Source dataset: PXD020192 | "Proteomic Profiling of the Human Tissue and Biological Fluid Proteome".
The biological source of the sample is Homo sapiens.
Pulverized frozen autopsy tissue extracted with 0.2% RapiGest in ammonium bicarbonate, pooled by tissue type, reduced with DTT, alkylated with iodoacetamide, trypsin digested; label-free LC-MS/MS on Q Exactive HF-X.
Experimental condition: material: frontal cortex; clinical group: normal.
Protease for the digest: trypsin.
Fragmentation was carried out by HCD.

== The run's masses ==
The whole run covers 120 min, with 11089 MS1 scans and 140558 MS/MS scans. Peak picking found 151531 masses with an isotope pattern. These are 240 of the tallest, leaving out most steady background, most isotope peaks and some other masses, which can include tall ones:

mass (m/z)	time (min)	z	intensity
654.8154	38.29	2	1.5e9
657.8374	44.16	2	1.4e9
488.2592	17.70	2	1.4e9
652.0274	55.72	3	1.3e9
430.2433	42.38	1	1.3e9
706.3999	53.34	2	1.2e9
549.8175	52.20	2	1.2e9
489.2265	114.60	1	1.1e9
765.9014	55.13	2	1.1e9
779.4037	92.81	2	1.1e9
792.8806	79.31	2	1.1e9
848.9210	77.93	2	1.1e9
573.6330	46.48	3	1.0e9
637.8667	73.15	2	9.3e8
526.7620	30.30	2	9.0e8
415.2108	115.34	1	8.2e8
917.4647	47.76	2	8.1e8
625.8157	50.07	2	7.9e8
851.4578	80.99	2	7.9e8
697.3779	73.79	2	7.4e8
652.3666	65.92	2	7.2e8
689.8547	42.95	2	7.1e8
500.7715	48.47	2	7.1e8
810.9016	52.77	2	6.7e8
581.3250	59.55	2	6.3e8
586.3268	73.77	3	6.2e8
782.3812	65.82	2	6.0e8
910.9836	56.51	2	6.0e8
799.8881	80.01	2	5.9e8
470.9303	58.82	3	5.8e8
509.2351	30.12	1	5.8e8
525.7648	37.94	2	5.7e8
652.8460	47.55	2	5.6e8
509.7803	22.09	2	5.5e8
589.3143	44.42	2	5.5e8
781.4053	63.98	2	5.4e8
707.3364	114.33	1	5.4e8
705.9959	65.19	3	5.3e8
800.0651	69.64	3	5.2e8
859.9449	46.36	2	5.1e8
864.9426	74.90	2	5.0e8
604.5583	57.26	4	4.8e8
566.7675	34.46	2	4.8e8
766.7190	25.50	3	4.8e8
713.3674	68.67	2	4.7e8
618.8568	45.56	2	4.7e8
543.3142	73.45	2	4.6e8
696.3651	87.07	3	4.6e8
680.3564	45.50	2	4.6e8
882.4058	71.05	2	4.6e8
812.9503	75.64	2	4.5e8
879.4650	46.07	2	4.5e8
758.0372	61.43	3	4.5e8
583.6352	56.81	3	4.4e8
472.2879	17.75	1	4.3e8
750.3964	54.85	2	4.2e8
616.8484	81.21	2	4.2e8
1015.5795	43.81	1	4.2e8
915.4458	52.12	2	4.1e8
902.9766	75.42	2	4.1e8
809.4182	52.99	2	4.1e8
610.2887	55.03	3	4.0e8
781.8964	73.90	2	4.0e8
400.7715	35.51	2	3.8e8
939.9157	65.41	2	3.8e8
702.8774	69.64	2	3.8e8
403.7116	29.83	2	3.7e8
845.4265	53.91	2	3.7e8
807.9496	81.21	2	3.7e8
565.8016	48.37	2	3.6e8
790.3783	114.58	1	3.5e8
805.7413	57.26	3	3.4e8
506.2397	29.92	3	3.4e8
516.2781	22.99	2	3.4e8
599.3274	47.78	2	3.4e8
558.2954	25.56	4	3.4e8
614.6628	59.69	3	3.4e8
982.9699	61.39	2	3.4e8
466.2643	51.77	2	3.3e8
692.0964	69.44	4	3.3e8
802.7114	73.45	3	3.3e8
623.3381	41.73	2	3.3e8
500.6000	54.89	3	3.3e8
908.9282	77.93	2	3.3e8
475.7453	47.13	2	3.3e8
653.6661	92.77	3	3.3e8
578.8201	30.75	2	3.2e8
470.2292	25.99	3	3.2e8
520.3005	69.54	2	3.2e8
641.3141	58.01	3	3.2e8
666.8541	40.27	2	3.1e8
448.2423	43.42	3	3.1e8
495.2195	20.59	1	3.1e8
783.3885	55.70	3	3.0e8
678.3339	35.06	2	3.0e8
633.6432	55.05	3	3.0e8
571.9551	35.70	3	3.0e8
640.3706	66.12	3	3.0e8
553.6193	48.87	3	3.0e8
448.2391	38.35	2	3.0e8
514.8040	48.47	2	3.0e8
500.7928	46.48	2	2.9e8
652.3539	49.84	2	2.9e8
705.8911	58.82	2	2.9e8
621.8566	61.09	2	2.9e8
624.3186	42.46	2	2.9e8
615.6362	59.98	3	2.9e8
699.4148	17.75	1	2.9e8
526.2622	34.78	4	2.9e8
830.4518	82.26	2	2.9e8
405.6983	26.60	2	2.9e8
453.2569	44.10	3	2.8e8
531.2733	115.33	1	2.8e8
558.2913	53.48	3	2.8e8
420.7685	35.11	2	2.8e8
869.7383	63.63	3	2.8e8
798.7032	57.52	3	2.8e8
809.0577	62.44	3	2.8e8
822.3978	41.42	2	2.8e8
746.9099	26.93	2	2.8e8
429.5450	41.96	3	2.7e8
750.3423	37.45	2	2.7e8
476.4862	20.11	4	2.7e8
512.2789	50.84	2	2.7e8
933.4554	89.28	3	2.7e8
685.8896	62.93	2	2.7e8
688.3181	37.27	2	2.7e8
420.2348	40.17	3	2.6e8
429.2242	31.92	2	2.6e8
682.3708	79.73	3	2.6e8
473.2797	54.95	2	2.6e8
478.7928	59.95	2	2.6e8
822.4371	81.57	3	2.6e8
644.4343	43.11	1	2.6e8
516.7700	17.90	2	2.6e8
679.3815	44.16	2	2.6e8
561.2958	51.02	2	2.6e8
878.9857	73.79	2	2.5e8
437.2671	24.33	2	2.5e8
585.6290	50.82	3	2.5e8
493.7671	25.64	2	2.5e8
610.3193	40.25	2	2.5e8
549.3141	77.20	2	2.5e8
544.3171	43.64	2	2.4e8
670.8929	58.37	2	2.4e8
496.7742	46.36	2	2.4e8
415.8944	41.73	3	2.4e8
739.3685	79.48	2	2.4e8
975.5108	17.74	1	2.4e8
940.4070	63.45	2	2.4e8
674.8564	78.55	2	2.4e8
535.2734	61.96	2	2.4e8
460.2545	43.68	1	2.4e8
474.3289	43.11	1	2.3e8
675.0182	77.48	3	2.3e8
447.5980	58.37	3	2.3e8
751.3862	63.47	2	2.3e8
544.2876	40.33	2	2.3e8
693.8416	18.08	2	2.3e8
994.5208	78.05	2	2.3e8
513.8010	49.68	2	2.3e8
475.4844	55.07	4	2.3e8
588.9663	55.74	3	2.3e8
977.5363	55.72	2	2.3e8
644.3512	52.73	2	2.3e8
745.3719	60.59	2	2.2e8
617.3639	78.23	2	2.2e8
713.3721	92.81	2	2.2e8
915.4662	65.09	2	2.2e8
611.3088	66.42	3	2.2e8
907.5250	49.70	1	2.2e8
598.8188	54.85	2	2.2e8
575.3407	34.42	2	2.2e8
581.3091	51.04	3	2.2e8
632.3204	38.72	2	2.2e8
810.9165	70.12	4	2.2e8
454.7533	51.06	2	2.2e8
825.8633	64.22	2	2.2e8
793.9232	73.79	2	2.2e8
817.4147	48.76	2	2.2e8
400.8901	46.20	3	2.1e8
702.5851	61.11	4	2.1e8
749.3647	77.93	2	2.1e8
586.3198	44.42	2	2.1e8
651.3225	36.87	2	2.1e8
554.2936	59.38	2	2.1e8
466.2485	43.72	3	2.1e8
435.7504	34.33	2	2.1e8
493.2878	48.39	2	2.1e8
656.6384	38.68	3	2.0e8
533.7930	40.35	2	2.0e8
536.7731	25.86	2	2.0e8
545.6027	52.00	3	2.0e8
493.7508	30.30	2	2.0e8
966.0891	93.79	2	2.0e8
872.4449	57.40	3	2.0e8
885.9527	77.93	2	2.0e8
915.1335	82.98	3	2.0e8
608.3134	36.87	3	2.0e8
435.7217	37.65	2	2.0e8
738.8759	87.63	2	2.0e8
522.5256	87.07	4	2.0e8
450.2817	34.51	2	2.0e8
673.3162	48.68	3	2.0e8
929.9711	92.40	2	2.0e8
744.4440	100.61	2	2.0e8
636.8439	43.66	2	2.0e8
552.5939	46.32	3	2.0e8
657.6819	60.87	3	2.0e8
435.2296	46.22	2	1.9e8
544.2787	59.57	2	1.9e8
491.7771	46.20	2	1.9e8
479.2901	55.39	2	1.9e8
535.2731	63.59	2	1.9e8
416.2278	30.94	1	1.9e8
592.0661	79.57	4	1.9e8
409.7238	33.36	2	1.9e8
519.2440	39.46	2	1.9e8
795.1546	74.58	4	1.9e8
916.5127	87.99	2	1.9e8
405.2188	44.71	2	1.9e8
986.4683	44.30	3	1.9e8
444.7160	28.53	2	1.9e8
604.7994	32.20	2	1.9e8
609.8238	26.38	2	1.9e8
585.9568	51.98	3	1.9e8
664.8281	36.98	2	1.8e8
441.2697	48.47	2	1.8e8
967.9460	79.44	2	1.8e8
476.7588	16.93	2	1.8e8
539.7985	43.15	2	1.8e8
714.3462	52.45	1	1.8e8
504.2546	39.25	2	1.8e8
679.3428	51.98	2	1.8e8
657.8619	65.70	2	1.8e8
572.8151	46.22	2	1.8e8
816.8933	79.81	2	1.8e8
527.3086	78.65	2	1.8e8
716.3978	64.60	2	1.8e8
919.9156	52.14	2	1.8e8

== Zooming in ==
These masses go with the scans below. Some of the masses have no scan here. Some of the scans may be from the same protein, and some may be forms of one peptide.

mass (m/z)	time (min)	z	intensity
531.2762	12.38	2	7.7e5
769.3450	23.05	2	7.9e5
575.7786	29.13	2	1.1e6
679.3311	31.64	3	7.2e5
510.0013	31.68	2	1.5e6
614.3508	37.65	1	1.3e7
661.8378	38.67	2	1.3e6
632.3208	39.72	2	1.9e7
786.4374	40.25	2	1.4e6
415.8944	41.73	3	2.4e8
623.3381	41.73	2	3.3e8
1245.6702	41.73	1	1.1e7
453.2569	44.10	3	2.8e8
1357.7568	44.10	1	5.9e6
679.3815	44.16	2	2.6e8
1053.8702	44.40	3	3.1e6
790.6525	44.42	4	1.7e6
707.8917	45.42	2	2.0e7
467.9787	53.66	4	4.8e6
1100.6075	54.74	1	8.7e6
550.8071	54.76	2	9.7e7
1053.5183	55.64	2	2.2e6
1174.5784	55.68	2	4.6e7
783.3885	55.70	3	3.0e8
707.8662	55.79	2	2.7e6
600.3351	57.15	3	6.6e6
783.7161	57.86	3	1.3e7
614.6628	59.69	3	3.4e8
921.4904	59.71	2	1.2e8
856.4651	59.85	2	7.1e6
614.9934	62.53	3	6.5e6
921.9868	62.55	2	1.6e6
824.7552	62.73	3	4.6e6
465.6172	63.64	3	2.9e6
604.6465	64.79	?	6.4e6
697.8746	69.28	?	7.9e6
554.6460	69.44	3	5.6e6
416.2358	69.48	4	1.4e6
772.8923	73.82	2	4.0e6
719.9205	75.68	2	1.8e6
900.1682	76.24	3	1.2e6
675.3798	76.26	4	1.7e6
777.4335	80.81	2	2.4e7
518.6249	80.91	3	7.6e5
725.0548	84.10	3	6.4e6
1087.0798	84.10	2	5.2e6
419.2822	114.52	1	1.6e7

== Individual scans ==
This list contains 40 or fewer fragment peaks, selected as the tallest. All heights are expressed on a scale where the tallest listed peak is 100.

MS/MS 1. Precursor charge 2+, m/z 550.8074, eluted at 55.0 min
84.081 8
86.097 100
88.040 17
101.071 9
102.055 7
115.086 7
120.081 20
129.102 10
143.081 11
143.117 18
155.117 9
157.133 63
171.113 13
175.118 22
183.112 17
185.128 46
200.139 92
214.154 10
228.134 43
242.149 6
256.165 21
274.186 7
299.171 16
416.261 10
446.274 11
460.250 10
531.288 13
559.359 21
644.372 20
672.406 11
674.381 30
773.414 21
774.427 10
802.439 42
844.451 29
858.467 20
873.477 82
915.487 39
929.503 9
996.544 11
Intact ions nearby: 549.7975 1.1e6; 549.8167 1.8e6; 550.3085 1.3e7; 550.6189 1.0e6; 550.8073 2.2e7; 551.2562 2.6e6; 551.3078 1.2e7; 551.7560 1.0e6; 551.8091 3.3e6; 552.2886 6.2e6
Fragment matches: L/I immonium at 86.097; D immonium at 88.040; Q immonium at 101.071; int LA-CO at 157.133; y1 at 175.118; int LA at 185.128; a2 at 200.139; b2 at 228.134; y2 at 274.186; b3 at 299.171; y4 at 446.274; y5 at 559.359; y6 at 674.381; y7 at 802.439; y8 at 873.477
Sequence: NLAQDLATVR (confidence 0.99)
Protein: Glial fibrillary acidic protein (GFAP, P14136)

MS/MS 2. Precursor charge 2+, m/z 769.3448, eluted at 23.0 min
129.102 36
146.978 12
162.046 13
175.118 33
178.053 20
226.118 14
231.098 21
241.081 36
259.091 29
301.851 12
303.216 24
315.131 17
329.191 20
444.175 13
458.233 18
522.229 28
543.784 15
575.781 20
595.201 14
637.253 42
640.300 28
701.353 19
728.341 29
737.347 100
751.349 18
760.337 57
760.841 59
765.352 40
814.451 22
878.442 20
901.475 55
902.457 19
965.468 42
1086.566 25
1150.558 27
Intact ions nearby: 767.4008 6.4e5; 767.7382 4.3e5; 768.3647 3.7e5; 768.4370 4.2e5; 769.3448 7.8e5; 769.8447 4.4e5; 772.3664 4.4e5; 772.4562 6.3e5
Fragment matches: y1 at 175.118; a2 at 231.098; b2-H2O at 241.081; b2 at 259.091; int EGQ at 315.131; y3-CH4SO at 329.191; y4-CH4SO at 458.233; y4 at 522.229; y10++ at 575.781; y5 at 637.253; y11++ at 640.300; y6-CH4SO at 701.353; precursor-H2O++ at 760.337; precursor-NH3++ at 760.841; y6 at 765.352; y7 at 878.442; y8-CH4SO at 901.475; y8 at 965.468; y10 at 1150.558
Sequence: EEEGQSLKDEM(ox)AR (confidence 0.99)
Protein: Glial fibrillary acidic protein (GFAP, P14136)

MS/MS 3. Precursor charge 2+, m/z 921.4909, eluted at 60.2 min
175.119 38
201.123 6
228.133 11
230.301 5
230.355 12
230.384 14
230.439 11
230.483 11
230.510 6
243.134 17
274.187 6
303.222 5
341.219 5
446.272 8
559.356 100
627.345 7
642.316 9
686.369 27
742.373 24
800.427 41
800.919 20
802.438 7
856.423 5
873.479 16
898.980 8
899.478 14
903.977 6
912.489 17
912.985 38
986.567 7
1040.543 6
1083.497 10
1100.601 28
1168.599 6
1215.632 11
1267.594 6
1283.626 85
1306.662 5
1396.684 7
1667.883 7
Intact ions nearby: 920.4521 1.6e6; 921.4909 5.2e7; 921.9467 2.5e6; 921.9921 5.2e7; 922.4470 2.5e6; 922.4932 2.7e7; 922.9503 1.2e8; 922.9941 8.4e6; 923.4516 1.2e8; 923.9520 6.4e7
Against scan 1, this peptide measures about 741.37 Da heavier. Shared peaks include scan 1's y1, y2, y4, y5, y7 and y8. Shifted by that mass: scan 1's b3 to 1040.543 (b9 here).
Fragment matches: y1 at 175.119; int TV at 201.123; int NL at 228.133; b2 at 243.134; y2 at 274.187; y4 at 446.272; y5 at 559.356; b5 at 627.345; b11++ at 642.316; y12++ at 686.369; b6 at 742.373; y14++ at 800.427; y7 at 802.438; b7 at 856.423; y8 at 873.479; precursor-H2O++ at 912.489; precursor-NH3++ at 912.985; y9 at 986.567; b9 at 1040.543; y10 at 1100.601; b10 at 1168.599; y11 at 1215.632; b11 at 1283.626; b15 at 1667.883
Sequence: LEVERDNLAQDLATVR (confidence 0.99)
Protein: Glial fibrillary acidic protein (GFAP, P14136)

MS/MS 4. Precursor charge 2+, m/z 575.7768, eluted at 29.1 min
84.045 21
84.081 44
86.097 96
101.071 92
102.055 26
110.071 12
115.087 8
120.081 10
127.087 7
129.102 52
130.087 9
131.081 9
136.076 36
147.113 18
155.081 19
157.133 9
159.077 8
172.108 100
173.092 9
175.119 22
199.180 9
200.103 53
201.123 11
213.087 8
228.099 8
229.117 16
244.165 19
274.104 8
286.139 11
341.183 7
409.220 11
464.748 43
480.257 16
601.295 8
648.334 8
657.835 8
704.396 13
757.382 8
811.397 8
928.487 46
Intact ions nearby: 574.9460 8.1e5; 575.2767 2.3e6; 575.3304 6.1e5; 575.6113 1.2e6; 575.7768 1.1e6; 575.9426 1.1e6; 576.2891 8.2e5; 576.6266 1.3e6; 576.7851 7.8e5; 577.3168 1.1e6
Fragment matches: E-H2O immonium at 84.045; L/I immonium at 86.097; a1 at 102.055; Y immonium at 136.076; a2 at 173.092; y1 at 175.119; y3 at 409.220; y4 at 480.257
Sequence: EAENNLAAYR (confidence 0.40)
Protein: Glial fibrillary acidic protein (GFAP, P14136), if the peptide is right

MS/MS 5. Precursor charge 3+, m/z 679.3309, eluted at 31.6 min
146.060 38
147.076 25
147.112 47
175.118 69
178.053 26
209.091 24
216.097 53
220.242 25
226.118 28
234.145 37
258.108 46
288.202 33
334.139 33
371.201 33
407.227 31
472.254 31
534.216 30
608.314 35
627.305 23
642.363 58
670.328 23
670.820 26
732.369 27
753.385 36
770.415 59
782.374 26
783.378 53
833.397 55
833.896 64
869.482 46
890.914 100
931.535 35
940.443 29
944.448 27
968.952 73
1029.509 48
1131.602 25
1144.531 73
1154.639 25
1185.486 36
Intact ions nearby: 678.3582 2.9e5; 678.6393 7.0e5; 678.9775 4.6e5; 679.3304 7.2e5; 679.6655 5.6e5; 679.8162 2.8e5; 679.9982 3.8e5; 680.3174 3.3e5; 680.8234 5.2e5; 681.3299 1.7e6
Fragment matches: y1 at 175.118; y12++ at 732.369; y6-NH3 at 783.378; y14++ at 833.397; y14++ isotope at 833.896; y15++ at 890.914; y16++ at 940.443; y17++ at 968.952
Sequence: VGVDSDQEHLGVPENERR (confidence 0.90)
Protein: Sodium/hydrogen exchanger 6 (SLC9A6, Q92581)

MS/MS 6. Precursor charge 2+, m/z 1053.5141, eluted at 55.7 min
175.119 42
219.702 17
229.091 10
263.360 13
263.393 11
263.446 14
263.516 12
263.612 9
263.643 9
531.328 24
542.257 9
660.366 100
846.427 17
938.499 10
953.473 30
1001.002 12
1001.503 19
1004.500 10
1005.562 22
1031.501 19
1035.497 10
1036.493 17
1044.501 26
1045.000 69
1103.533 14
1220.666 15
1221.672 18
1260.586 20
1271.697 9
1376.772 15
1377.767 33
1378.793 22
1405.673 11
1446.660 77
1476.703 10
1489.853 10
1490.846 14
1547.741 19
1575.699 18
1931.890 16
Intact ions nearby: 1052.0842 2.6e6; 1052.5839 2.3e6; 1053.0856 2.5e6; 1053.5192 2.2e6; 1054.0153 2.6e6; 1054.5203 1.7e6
Fragment matches: y1 at 175.119; int NN at 229.091; y5 at 531.328; b5 at 542.257; y6 at 660.366; y8 at 846.427; y17++ at 953.473; precursor-H2O++ at 1044.501; precursor-NH3++ at 1045.000; y10 at 1103.533; b11 at 1260.586; y12-NH3 at 1405.673; b13 at 1446.660; y13-NH3 at 1476.703; y14-NH3 at 1547.741; b14 at 1575.699; b18 at 1931.890
Sequence: AENNLAAYRQEADEATLAR (confidence 0.90)
Protein: Glial fibrillary acidic protein (GFAP, P14136)

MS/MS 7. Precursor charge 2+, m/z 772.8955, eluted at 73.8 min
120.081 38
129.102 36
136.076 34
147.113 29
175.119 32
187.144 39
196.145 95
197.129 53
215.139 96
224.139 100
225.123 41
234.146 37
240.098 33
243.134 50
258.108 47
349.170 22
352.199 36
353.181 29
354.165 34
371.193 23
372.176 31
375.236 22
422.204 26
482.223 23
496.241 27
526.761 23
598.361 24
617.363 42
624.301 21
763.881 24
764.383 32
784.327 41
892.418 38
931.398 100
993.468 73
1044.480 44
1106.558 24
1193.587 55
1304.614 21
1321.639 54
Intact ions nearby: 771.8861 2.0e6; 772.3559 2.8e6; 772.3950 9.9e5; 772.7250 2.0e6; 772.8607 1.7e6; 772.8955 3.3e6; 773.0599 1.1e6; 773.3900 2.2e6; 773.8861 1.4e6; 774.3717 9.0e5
Fragment matches: no assignments
Sequence: unknown

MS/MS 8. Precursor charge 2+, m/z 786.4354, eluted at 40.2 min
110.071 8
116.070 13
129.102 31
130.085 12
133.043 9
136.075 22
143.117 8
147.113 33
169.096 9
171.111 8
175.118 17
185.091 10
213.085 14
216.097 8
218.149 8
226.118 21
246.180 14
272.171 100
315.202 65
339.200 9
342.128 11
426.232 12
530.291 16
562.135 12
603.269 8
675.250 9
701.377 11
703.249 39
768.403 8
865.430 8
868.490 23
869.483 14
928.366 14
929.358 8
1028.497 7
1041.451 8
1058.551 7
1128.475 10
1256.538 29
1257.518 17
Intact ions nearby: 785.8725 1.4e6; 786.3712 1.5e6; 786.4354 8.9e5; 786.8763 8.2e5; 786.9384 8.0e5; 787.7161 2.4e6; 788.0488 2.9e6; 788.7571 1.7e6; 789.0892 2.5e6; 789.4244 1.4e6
Fragment matches: y1-H2O at 129.102; y1-NH3 at 130.085; a2 at 143.117; y1 at 147.113; b2 at 171.111; y2 at 246.180; y12++ at 701.377; b7-NH3 at 768.403
Sequence: GITEQQKEGLEIVK (confidence 0.40)
Protein: X-ray repair cross-complementing protein 5 (XRCC5, P13010), if the peptide is right

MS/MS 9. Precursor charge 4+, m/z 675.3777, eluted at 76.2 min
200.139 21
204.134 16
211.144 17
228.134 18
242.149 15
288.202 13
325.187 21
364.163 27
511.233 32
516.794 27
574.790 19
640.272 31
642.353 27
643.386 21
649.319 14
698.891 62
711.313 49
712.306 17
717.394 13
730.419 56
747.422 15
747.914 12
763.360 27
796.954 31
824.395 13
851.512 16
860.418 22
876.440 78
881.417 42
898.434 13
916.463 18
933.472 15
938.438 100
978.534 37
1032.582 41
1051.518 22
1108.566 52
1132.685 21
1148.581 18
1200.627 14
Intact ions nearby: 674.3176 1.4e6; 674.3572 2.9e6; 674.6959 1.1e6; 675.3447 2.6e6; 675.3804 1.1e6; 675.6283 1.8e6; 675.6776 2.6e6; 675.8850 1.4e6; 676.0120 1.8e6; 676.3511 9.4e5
Fragment matches: y2 at 288.202; int PVQ at 325.187; b11++ at 642.353; y5 at 643.386; b12++ at 698.891; y6 at 730.419; b13++ at 747.422; b14++ at 796.954; y8 at 978.534
Sequence: KLLEGEENRITIPVQTFSNLQIR (confidence 0.90)
Protein: Glial fibrillary acidic protein (GFAP, P14136)

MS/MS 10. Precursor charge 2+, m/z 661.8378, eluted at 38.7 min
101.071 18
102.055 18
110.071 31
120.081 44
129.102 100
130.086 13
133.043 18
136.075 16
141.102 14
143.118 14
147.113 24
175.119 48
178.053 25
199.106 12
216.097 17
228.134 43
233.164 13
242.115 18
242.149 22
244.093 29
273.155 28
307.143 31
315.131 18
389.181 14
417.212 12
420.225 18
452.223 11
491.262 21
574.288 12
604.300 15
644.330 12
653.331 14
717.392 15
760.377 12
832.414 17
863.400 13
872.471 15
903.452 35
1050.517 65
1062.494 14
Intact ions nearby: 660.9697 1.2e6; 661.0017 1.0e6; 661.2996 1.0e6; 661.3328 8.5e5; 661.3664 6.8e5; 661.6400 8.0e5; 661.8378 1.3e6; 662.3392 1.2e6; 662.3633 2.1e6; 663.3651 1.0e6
Fragment matches: F immonium at 120.081; y1 at 175.119; b2 at 273.155; b3 at 420.225; y9++ at 452.223; b4 at 491.262; y6 at 604.300; precursor-NH3++ at 653.331; y7 at 717.392; y8 at 832.414; y9 at 903.452; y10 at 1050.517
Sequence: (cam)-SKFADLTDAAAR (confidence 0.65); else SK(cam)FADLTDAAAR (confidence 0.10)
These differ only in where the modification sits.
Protein: Glial fibrillary acidic protein (GFAP, P14136), if the peptide is right

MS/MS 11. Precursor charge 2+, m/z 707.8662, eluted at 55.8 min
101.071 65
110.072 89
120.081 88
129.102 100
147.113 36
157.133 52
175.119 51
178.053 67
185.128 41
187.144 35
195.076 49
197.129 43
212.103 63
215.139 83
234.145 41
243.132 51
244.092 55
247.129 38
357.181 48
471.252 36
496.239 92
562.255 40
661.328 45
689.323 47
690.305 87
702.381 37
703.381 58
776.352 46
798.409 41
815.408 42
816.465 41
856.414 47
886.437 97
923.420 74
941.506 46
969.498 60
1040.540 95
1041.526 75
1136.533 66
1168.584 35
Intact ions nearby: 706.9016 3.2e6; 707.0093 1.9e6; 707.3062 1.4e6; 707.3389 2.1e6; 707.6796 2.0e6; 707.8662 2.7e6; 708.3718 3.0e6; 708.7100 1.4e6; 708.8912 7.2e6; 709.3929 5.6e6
Compared with scan 3, this peptide measures about 427.25 Da lighter. Shared peaks include that scan's b2, b7, b9 and b10.
Fragment matches: Q immonium at 101.071; a2 at 215.139; b2 at 243.132; y2 at 247.129; y3-H2O at 357.181; b4 at 471.252; b7 at 856.414; a8 at 941.506; b8 at 969.498; b9 at 1040.540; b10 at 1168.584
Sequence: LEVERDNLAQDL (confidence 0.99)
Protein: Glial fibrillary acidic protein (GFAP, P14136)

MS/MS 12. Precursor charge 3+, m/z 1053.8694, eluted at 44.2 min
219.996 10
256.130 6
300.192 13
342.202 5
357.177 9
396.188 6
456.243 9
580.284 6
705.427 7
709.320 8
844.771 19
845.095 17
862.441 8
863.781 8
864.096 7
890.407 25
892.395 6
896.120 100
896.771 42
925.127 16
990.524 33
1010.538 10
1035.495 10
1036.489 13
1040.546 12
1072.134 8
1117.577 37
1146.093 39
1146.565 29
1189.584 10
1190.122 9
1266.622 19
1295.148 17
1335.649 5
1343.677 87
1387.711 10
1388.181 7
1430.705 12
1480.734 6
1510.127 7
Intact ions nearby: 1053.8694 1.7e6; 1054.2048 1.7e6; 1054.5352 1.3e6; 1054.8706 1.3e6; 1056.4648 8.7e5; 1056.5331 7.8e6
Fragment matches: int PGT at 256.130; b3 at 300.192; int PGTT at 357.177; int PGPGS at 396.188; b5-H2O at 456.243; y17++ at 862.441; y9 at 1010.538; y21++ at 1040.546; y23++ at 1117.577; y24++ at 1146.093; y25++ at 1189.584; y27++ at 1266.622; y28++ at 1295.148; b16 at 1335.649; y29++ at 1343.677; y31++ at 1430.705
Sequence: TVVSSPGPGSGPGPGTTSGASSPARPATPLVPC(cam)R (confidence 0.90)
Protein: SH3-containing GRB2-like protein 3-interacting protein 1 (SGIP1, Q9BQI5)

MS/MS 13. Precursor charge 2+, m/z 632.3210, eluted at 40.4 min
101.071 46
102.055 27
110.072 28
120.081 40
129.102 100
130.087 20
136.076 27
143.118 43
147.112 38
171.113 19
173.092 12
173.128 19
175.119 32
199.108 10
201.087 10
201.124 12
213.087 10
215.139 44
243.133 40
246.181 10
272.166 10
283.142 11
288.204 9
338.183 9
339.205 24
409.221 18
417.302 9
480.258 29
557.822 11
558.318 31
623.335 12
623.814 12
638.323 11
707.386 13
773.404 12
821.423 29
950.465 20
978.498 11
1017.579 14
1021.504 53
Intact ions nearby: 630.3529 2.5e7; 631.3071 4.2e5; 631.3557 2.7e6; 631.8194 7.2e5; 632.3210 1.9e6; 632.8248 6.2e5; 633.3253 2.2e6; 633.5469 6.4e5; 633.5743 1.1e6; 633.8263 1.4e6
Fragment matches: E immonium at 102.055; Y immonium at 136.076; y1 at 175.119; a2 at 215.139; b2 at 243.133; y2 at 338.183; y3 at 409.221; y4 at 480.258; precursor-NH3++ at 623.814; y6 at 707.386; y7 at 821.423; y8 at 950.465; y9 at 1021.504
Sequence: LEAENNLAAYR (confidence 0.99)
Protein: Glial fibrillary acidic protein (GFAP, P14136)

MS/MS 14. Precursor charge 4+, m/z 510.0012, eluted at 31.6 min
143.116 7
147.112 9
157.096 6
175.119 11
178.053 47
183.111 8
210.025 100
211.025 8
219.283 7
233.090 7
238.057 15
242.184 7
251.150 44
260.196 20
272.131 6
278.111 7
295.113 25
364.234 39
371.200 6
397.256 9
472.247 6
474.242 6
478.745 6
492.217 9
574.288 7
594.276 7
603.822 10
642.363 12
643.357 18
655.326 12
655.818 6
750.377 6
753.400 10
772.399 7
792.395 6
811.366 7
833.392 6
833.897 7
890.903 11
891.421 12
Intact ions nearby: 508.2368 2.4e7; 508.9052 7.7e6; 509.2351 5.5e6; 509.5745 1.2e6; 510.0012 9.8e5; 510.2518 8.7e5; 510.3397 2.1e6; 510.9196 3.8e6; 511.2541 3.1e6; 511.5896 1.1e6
Fragment matches: b2 at 157.096; y1 at 175.119; y8++ at 478.745; y15+++ at 594.276; y10++ at 603.822; y14++ at 833.392; y14++ isotope at 833.897; y15++ at 890.903
Sequence: VGVDSDQEHLGVPENERR via the M+1 peak (confidence 0.80)
Protein: Sodium/hydrogen exchanger 6 (SLC9A6, Q92581), if the peptide is right

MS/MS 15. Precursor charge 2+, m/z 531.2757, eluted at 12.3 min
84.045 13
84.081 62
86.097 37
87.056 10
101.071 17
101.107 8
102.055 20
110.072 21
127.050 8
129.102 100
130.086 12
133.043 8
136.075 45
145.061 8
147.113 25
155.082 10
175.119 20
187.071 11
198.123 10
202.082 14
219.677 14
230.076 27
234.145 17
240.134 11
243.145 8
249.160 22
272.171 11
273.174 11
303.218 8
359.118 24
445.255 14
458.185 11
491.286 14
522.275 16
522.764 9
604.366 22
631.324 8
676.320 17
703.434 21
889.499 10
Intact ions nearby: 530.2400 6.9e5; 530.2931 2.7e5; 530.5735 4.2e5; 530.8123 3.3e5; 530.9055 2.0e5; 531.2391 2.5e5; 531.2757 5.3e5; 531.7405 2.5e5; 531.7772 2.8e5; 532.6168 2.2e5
Fragment matches: E-H2O immonium at 84.045; K-NH3 immonium at 84.081; L/I immonium at 86.097; K immonium at 101.107; E immonium at 102.055; y1-H2O at 129.102; y1-NH3 at 130.086; a1 at 145.061; y1 at 147.113; a2 at 202.082; b2 at 230.076; y2 at 234.145; b3 at 359.118; y8++ at 445.255; b4 at 458.185; y4 at 491.286; precursor-H2O++ at 522.275; precursor-NH3++ at 522.764; y5 at 604.366; y6 at 703.434; y8 at 889.499
Sequence: (cam)-DGEVIKESK (confidence 0.80); else D(cam)GEVIKESK (confidence 0.10)
These differ only in where the modification sits.
Protein: Glial fibrillary acidic protein (GFAP, P14136)

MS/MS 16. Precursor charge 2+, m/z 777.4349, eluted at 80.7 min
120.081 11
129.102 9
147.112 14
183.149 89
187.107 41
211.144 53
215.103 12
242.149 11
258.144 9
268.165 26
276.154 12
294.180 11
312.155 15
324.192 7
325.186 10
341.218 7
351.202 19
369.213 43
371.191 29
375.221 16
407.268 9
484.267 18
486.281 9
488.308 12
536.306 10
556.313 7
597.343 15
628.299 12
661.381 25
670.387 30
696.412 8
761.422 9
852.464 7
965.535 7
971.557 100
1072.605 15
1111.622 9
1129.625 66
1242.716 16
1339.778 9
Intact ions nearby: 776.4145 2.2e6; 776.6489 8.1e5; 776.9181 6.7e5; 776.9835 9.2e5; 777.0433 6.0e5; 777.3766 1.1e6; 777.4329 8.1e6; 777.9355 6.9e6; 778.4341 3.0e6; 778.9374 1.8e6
Fragment matches: y1-H2O at 129.102; y1 at 147.112; int PL-CO at 183.149; a2 at 187.107; int PL at 211.144; b2 at 215.103; y2-H2O at 258.144; int PLG at 268.165; y2 at 276.154; b3 at 312.155; int PLGT at 369.213; y3 at 375.221; y8++ at 486.281; y4 at 488.308; y10-H2O++ at 556.313; int PLC(cam)II at 597.343; y12-H2O++ at 661.381; y12++ at 670.387; int PLC(cam)IIV at 696.412; y6 at 761.422; y8 at 971.557; y9 at 1072.605; y10-H2O at 1111.622; y10 at 1129.625; y11 at 1242.716; y12 at 1339.778
Sequence: DVPLGTPLC(cam)IIVEK (confidence 0.99)
Protein: Dihydrolipoyllysine-residue acetyltransferase component of pyruvate dehydrogenase complex, mitochondrial (DLAT, P10515)

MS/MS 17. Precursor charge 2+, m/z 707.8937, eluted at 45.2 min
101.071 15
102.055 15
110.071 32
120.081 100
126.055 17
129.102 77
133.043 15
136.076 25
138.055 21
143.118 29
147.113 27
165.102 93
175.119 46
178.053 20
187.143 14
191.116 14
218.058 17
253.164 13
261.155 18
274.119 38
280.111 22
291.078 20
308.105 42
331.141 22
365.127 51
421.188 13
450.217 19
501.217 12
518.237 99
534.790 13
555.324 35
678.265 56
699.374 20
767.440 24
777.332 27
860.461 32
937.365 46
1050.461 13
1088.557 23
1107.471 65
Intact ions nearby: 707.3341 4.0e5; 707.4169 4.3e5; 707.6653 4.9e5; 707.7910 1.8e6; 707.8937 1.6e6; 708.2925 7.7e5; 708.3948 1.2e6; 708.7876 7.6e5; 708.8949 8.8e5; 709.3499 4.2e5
Fragment matches: no assignments
Sequence: unidentified

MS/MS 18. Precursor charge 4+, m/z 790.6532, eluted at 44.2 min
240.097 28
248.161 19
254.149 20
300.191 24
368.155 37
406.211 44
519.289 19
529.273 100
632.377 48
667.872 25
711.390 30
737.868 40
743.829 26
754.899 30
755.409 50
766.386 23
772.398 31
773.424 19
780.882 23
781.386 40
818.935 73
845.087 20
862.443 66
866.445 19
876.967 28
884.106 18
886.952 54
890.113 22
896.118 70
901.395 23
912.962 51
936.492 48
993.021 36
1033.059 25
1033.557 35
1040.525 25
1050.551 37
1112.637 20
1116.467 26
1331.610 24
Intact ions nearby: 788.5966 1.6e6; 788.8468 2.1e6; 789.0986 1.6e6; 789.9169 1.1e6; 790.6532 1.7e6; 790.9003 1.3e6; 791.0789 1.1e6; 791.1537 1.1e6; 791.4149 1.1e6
The same neutral mass as scan 12, in a different charge state and at about the same time. The peaks in common include scan 12's b3, y17++ and y21++.
Fragment matches: b3 at 300.191; y12++ at 667.872; y13++ at 711.390; y14++ at 754.899; y16++ at 818.935; y17++ at 862.443; y29+++ at 896.118; y18++ at 912.962; y21++ at 1040.525
Sequence: TVVSSPGPGSGPGPGTTSGASSPARPATPLVPC(cam)R (confidence 0.90)
Protein: SH3-containing GRB2-like protein 3-interacting protein 1 (SGIP1, Q9BQI5)

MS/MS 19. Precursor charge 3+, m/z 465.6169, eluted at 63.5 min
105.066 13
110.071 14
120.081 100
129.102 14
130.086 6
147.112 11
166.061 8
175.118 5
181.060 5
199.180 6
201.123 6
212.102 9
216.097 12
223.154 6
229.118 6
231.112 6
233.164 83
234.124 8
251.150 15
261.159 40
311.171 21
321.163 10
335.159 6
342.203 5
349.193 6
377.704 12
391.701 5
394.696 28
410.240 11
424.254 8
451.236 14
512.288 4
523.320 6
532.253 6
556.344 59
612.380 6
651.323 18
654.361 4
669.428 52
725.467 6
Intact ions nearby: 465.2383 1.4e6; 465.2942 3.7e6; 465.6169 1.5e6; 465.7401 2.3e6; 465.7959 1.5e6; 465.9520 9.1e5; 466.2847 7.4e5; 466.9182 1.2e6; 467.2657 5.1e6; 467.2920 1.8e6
Fragment matches: H immonium at 110.071; y1-H2O at 129.102; y1-NH3 at 130.086; y1 at 147.112; b2 at 216.097; b3-H2O at 311.171; y5 at 612.380; y6 at 725.467
Sequence: SQLDIIIHSLKK (confidence 0.90)
Protein: X-ray repair cross-complementing protein 5 (XRCC5, P13010)

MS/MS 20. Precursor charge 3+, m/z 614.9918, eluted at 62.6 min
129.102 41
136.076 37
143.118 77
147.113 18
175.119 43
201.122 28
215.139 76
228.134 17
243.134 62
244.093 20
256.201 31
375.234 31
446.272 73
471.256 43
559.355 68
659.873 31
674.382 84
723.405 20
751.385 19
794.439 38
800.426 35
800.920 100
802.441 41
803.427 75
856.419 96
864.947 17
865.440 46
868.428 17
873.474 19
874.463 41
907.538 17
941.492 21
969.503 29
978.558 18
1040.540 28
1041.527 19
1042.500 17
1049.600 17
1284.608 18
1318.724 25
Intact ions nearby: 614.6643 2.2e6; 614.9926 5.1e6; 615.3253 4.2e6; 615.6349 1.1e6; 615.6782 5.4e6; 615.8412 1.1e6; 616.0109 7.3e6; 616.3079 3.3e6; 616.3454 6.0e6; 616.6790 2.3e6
Relative to scan 3, the neutral mass is about 0.99 Da heavier. Shared peaks include scan 3's b2, b7, b9, y1, y4 and y5. Moved by the same mass, divided by the ion's charge: scan 3's b11 to 1284.608, y7 to 803.427, y8 to 874.463, y14++ to 800.920.
Fragment matches: y1 at 175.119; int TV at 201.122; a2 at 215.139; int NL at 228.134; b2 at 243.134; y3 at 375.234; y4 at 446.272; y5 at 559.355; y6 at 674.382; y13++ at 751.385; y14++ at 800.920; y7 at 803.427; b7 at 856.419; y15++ at 865.440; y8 at 874.463; b8 at 969.503; b9 at 1040.540; b11 at 1284.608
Sequence: LEVERDNLAQ(deam)DLATVR (confidence 0.98)
Protein: Glial fibrillary acidic protein (GFAP, P14136)

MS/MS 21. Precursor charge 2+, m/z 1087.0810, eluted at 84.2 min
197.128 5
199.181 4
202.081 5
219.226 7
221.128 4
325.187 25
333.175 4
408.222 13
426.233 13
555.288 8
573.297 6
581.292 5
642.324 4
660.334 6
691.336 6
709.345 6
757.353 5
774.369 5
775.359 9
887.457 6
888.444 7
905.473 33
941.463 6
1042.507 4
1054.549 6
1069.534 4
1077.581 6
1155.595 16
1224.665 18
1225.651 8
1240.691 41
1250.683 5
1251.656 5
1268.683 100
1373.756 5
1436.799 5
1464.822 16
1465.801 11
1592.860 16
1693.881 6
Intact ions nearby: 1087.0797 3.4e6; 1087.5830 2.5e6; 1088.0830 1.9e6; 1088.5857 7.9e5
Fragment matches: int PV at 197.128; a2 at 199.181; int SN at 202.081; int PVQ at 325.187; y3 at 333.175; int PVQT at 426.233; int PVQTF at 573.297; y5 at 581.292; int PVQTFS at 660.334; y6-H2O at 691.336; y6 at 709.345; y8-H2O at 887.457; y8-NH3 at 888.444; y8 at 905.473; b8 at 941.463; b9 at 1054.549; b10 at 1155.595; a11 at 1240.691; b11-H2O at 1250.683; b11-NH3 at 1251.656; b11 at 1268.683; a13 at 1436.799; b13 at 1464.822; b14 at 1592.860; b15 at 1693.881
Sequence: LLEGEENRITIPVQTFSNL (confidence 0.90)
Protein: Glial fibrillary acidic protein (GFAP, P14136)

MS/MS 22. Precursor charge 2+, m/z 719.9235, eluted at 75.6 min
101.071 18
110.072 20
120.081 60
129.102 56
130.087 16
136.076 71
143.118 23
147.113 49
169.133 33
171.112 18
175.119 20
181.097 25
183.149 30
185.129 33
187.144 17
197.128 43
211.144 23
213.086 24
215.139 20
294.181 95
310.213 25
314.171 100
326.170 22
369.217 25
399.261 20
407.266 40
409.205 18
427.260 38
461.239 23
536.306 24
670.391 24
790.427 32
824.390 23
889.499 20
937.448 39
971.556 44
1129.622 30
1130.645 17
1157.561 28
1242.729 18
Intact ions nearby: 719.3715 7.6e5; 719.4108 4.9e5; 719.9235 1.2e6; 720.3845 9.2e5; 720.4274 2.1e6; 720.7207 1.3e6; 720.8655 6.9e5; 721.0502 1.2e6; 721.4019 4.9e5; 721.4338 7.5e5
Against scan 16, the neutral mass is about 115.02 Da lighter. Shared peaks include scan 16's y1, y8, y10, y11 and y12++. Moved by the same mass: scan 16's b3 to 197.128 (b2 here).
Fragment matches: y1-H2O at 129.102; y1-NH3 at 130.087; y1 at 147.113; a2 at 169.133; b2 at 197.128; b3 at 310.213; y12++ at 670.391; y8 at 971.556; y10 at 1129.622; y11 at 1242.729
Sequence: VPLGTPLC(cam)IIVEK (confidence 0.85)
Protein: Dihydrolipoyllysine-residue acetyltransferase component of pyruvate dehydrogenase complex, mitochondrial (DLAT, P10515)

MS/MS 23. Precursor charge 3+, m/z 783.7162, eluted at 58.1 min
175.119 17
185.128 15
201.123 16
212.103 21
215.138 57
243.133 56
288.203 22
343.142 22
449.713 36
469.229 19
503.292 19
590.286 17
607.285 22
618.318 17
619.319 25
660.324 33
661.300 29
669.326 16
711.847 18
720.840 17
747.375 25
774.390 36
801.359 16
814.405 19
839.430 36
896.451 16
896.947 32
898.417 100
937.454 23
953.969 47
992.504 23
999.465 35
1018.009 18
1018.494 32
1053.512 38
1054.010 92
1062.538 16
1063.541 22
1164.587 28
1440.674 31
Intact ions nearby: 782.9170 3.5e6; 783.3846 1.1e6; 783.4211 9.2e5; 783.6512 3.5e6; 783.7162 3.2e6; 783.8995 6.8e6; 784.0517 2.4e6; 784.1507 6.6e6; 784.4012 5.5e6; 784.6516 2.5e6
Fragment matches: y1 at 175.119; a2 at 215.138; b2 at 243.133; y12++ at 711.847; y13++ at 747.375; y14-NH3++ at 774.390; y15++ at 839.430; y16++ at 896.947; y17++ at 953.969; y18++ at 1018.494; y19++ at 1054.010
Sequence: LEAENN(deam)LAAYRQEADEATLAR (confidence 0.70); else LEAEN(deam)NLAAYRQEADEATLAR (confidence 0.20)
These differ only in where the modification sits.
Protein: Glial fibrillary acidic protein (GFAP, P14136)

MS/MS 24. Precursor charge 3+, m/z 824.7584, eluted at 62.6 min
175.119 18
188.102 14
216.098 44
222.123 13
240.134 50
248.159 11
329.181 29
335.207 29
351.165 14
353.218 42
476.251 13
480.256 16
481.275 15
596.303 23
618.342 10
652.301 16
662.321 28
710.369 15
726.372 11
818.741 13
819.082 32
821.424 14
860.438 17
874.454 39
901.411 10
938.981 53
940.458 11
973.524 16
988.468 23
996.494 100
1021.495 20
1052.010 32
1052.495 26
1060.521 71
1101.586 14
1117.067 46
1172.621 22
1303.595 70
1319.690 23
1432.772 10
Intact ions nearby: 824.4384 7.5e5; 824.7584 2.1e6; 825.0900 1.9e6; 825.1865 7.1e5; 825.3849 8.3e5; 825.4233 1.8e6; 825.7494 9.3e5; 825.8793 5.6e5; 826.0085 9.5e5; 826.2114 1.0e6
Compared with scan 13, the neutral mass is about 1208.63 Da heavier. The peaks in common include that scan's y1, y4, y7 and y9.
Fragment matches: y1 at 175.119; int TN-CO at 188.102; int TN at 216.098; b2-H2O at 222.123; b2 at 240.134; int TNL at 329.181; b3-H2O at 335.207; b3 at 353.218; y4 at 480.256; b4 at 481.275; b5 at 596.303; y12++ at 710.369; b12++ at 726.372; precursor-H2O+++ at 818.741; precursor-NH3+++ at 819.082; y7 at 821.424; y15++ at 874.454; y16++ at 938.981; b16++ at 940.458; y17++ at 996.494; y9 at 1021.495; y18-NH3++ at 1052.010; y18++ at 1060.521; y19++ at 1117.067
Sequence: (pyro)-QKLQDETNLRLEAENNLAAYR (confidence 0.99)
Protein: Glial fibrillary acidic protein (GFAP, P14136)

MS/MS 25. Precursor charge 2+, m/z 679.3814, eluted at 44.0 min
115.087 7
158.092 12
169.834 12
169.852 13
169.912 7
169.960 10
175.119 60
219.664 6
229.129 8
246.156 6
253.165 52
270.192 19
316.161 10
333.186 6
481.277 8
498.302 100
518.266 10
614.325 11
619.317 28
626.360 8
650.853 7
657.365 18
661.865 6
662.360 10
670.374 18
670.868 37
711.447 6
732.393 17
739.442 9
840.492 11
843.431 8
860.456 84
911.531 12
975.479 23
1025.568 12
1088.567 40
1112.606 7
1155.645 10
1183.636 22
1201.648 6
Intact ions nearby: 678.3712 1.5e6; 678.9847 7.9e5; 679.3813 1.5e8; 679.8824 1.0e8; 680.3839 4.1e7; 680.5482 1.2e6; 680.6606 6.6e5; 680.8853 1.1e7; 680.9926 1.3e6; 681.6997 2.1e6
Fragment matches: y1-NH3 at 158.092; y1 at 175.119; y2-NH3 at 229.129; y2 at 246.156; b2-NH3 at 253.165; b2 at 270.192; y3-NH3 at 316.161; y3 at 333.186; b4-NH3 at 481.277; b4 at 498.302; y5 at 518.266; y11-NH3++ at 614.325; y6 at 619.317; b5 at 626.360; precursor-H2O++ at 670.374; precursor-NH3++ at 670.868; a6 at 711.447; y7 at 732.393; b6 at 739.442; b7 at 840.492; y8-NH3 at 843.431; y8 at 860.456; b8 at 911.531; y9 at 975.479; b9 at 1025.568; y10 at 1088.567; b10 at 1112.606; a11 at 1155.645; b11 at 1183.636
Sequence: LRLDQLTANSAR (confidence 0.99)
Protein: Glial fibrillary acidic protein (GFAP, P14136)

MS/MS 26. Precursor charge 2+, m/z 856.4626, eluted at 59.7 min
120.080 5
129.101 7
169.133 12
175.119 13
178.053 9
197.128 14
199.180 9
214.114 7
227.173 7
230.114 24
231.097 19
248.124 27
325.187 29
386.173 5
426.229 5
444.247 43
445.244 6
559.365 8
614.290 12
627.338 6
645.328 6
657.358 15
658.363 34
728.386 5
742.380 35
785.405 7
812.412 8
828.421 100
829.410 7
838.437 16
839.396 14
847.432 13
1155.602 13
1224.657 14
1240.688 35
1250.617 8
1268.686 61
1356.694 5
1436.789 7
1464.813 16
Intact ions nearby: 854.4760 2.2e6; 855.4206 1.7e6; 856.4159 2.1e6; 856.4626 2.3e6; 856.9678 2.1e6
Compared with scan 21, the neutral mass is about 461.24 Da lighter. Recurring here: scan 21's b10, b11 and b13. Moved by the same mass: that scan's y8 to 444.247 (y4 here).
Fragment matches: a2 at 199.180; b2 at 227.173; y2-H2O at 230.114; y2-NH3 at 231.097; y2 at 248.124; int PVQ at 325.187; y4-H2O at 426.229; y4 at 444.247; b10 at 1155.602; a11 at 1240.688; b11 at 1268.686; y12 at 1356.694; b13 at 1464.813
Sequence: LLEGEENRITIPVQT (confidence 0.85)
Protein: Glial fibrillary acidic protein (GFAP, P14136)

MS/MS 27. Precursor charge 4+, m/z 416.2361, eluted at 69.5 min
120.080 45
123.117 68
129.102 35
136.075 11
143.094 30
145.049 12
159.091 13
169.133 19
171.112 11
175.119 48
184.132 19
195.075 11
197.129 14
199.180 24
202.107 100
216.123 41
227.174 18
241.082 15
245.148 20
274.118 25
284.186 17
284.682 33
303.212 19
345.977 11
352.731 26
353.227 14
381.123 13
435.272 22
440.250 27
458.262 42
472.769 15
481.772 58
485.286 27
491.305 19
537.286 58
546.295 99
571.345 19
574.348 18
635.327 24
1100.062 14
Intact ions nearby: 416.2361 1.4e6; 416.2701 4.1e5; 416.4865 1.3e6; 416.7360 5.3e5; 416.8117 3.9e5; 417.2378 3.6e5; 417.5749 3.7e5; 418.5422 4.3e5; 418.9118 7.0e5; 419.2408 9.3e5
Fragment matches: F immonium at 120.080; y1 at 175.119; y5++ at 352.731; y3 at 435.272; b4-H2O at 440.250; b4 at 458.262; y7-H2O++ at 472.769; y7++ at 481.772; y8-H2O++ at 537.286; y8++ at 546.295; b5 at 571.345; y4-NH3 at 574.348
Sequence: KIESLEEEIRFLR (confidence 0.99)
Protein: Glial fibrillary acidic protein (GFAP, P14136)

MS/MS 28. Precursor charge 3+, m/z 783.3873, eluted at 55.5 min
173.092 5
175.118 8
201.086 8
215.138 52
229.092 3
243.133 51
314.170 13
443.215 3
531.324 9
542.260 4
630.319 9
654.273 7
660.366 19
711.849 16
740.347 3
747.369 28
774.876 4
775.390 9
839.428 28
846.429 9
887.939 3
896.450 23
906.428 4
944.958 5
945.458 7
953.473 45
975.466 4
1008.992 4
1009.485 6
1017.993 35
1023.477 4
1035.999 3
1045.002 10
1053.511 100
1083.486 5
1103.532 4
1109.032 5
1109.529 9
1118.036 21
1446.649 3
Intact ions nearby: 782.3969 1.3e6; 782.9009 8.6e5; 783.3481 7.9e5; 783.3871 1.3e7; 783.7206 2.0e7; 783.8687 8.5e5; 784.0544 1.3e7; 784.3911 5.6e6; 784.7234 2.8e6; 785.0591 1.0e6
Compared with scan 6, this peptide measures about 242.13 Da heavier. Shared peaks include that scan's y1, y5, y6, y8, y10 and y17++.
Fragment matches: int AT at 173.092; y1 at 175.118; int EA at 201.086; a2 at 215.138; int NN at 229.092; b2 at 243.133; b3 at 314.170; b4 at 443.215; y5 at 531.324; y11++ at 630.319; b6-NH3 at 654.273; y6 at 660.366; y12++ at 711.849; y13++ at 747.369; y7 at 775.390; y15++ at 839.428; y8 at 846.429; y16-NH3++ at 887.939; y16++ at 896.450; y17-NH3++ at 944.958; y17-NH3++ isotope at 945.458; y17++ at 953.473; y9 at 975.466; y18-H2O++ at 1008.992; y18-NH3++ at 1009.485; y18++ at 1017.993; y19-NH3++ at 1045.002; y19++ at 1053.511; y10 at 1103.532; y20-H2O++ at 1109.032; y20-NH3++ at 1109.529; y20++ at 1118.036
Sequence: LEAENNLAAYRQEADEATLAR (confidence 0.99)
Protein: Glial fibrillary acidic protein (GFAP, P14136)

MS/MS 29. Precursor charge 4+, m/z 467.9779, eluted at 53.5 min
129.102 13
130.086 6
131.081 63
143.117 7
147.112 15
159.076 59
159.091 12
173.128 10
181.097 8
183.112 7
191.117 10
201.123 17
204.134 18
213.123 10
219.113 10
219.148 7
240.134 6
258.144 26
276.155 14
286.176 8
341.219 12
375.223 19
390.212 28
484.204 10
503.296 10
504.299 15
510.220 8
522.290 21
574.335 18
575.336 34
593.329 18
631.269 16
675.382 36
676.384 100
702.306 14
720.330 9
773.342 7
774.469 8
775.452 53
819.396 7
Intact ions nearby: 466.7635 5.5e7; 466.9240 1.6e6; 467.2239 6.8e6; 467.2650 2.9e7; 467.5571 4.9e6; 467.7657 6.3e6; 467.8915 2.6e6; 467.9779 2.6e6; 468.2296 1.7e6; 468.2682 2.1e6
Fragment matches: no assignments
Sequence: unknown

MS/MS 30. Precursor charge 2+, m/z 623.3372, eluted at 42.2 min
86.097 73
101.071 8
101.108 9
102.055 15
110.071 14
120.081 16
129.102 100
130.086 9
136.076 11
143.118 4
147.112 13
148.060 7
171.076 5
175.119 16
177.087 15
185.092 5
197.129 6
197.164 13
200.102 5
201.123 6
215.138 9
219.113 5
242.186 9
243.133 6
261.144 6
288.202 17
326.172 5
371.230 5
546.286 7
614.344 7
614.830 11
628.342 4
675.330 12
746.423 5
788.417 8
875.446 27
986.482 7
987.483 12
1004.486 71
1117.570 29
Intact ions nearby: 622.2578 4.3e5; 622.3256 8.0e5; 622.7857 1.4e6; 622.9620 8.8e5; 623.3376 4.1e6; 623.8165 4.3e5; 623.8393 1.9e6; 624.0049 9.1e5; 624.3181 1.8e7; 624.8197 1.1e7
Fragment matches: L/I immonium at 86.097; a1 at 101.108; E immonium at 102.055; y1 at 175.119; int SL at 201.123; int IE-CO at 215.138; b2 at 242.186; int IE at 243.133; y2 at 288.202; b3 at 371.230; y4 at 546.286; precursor-NH3++ at 614.830; y5 at 675.330; y6 at 788.417; y7 at 875.446; y8-H2O at 986.482; y8 at 1004.486; y9 at 1117.570
Sequence: KIESLEEEIR (confidence 0.99)
Protein: Glial fibrillary acidic protein (GFAP, P14136)

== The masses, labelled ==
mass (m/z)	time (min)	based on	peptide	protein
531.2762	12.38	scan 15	(cam)-DGEVIKESK (site uncertain)	GFAP
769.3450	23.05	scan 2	EEEGQSLKDEM(ox)AR	GFAP
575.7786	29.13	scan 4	EAENNLAAYR (only a guess)	GFAP, if the peptide is right
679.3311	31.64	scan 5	VGVDSDQEHLGVPENERR	SLC9A6
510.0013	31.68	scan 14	VGVDSDQEHLGVPENERR via the M+1 peak (uncertain)	SLC9A6, if the peptide is right
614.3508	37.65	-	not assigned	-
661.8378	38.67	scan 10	(cam)-SKFADLTDAAAR (uncertain)	GFAP, if the peptide is right
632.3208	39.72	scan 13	LEAENNLAAYR	GFAP
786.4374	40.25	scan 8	GITEQQKEGLEIVK (only a guess)	XRCC5, if the peptide is right
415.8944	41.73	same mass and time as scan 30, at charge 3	KIESLEEEIR	GFAP
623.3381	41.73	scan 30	KIESLEEEIR	GFAP
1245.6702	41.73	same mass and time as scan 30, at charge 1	KIESLEEEIR	GFAP
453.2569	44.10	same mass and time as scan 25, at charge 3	LRLDQLTANSAR	GFAP
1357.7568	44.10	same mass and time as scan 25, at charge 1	LRLDQLTANSAR	GFAP
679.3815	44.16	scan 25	LRLDQLTANSAR	GFAP
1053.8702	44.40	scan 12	TVVSSPGPGSGPGPGTTSGASSPARPATPLVPC(cam)R	SGIP1
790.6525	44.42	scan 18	TVVSSPGPGSGPGPGTTSGASSPARPATPLVPC(cam)R	SGIP1
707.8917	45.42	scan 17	not assigned	-
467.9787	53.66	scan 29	not assigned	-
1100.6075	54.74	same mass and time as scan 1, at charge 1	NLAQDLATVR	GFAP
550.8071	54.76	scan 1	NLAQDLATVR	GFAP
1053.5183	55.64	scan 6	AENNLAAYRQEADEATLAR	GFAP
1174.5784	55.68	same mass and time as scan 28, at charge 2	LEAENNLAAYRQEADEATLAR	GFAP
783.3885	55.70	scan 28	LEAENNLAAYRQEADEATLAR	GFAP
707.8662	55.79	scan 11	LEVERDNLAQDL	GFAP
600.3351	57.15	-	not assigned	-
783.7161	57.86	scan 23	LEAENN(deam)LAAYRQEADEATLAR (site uncertain)	GFAP
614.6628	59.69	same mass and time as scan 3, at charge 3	LEVERDNLAQDLATVR	GFAP
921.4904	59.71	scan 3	LEVERDNLAQDLATVR	GFAP
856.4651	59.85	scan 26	LLEGEENRITIPVQT	GFAP
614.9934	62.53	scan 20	LEVERDNLAQ(deam)DLATVR	GFAP
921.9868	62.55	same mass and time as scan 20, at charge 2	LEVERDNLAQ(deam)DLATVR	GFAP
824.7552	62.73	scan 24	(pyro)-QKLQDETNLRLEAENNLAAYR	GFAP
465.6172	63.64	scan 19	SQLDIIIHSLKK	XRCC5
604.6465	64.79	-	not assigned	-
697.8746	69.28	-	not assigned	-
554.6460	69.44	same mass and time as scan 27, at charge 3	KIESLEEEIRFLR	GFAP
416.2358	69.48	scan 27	KIESLEEEIRFLR	GFAP
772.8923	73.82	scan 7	not assigned	-
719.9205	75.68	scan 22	VPLGTPLC(cam)IIVEK	DLAT
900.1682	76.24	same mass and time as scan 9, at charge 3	KLLEGEENRITIPVQTFSNLQIR	GFAP
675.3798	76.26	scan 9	KLLEGEENRITIPVQTFSNLQIR	GFAP
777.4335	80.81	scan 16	DVPLGTPLC(cam)IIVEK	DLAT
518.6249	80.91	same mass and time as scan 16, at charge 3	DVPLGTPLC(cam)IIVEK	DLAT
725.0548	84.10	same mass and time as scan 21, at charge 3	LLEGEENRITIPVQTFSNL	GFAP
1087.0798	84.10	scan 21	LLEGEENRITIPVQTFSNL	GFAP
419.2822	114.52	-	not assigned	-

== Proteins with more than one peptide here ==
- Scans 1, 2, 3, 6, 9, 11, 13, 15, 20, 21, 23, 24, 25, 26, 27, 28 and 30: 15 peptides of Glial fibrillary acidic protein (GFAP, P14136). These scans cover residues 125-183, 189-201, 332-344, 368-390 and 417-425 of its 432 residues. Scans 4 and 10 may belong here too.
- Scans 16 and 22: 2 peptides of Dihydrolipoyllysine-residue acetyltransferase component of pyruvate dehydrogenase complex, mitochondrial (DLAT, P10515). These scans cover residues 283-296 of its 647 residues.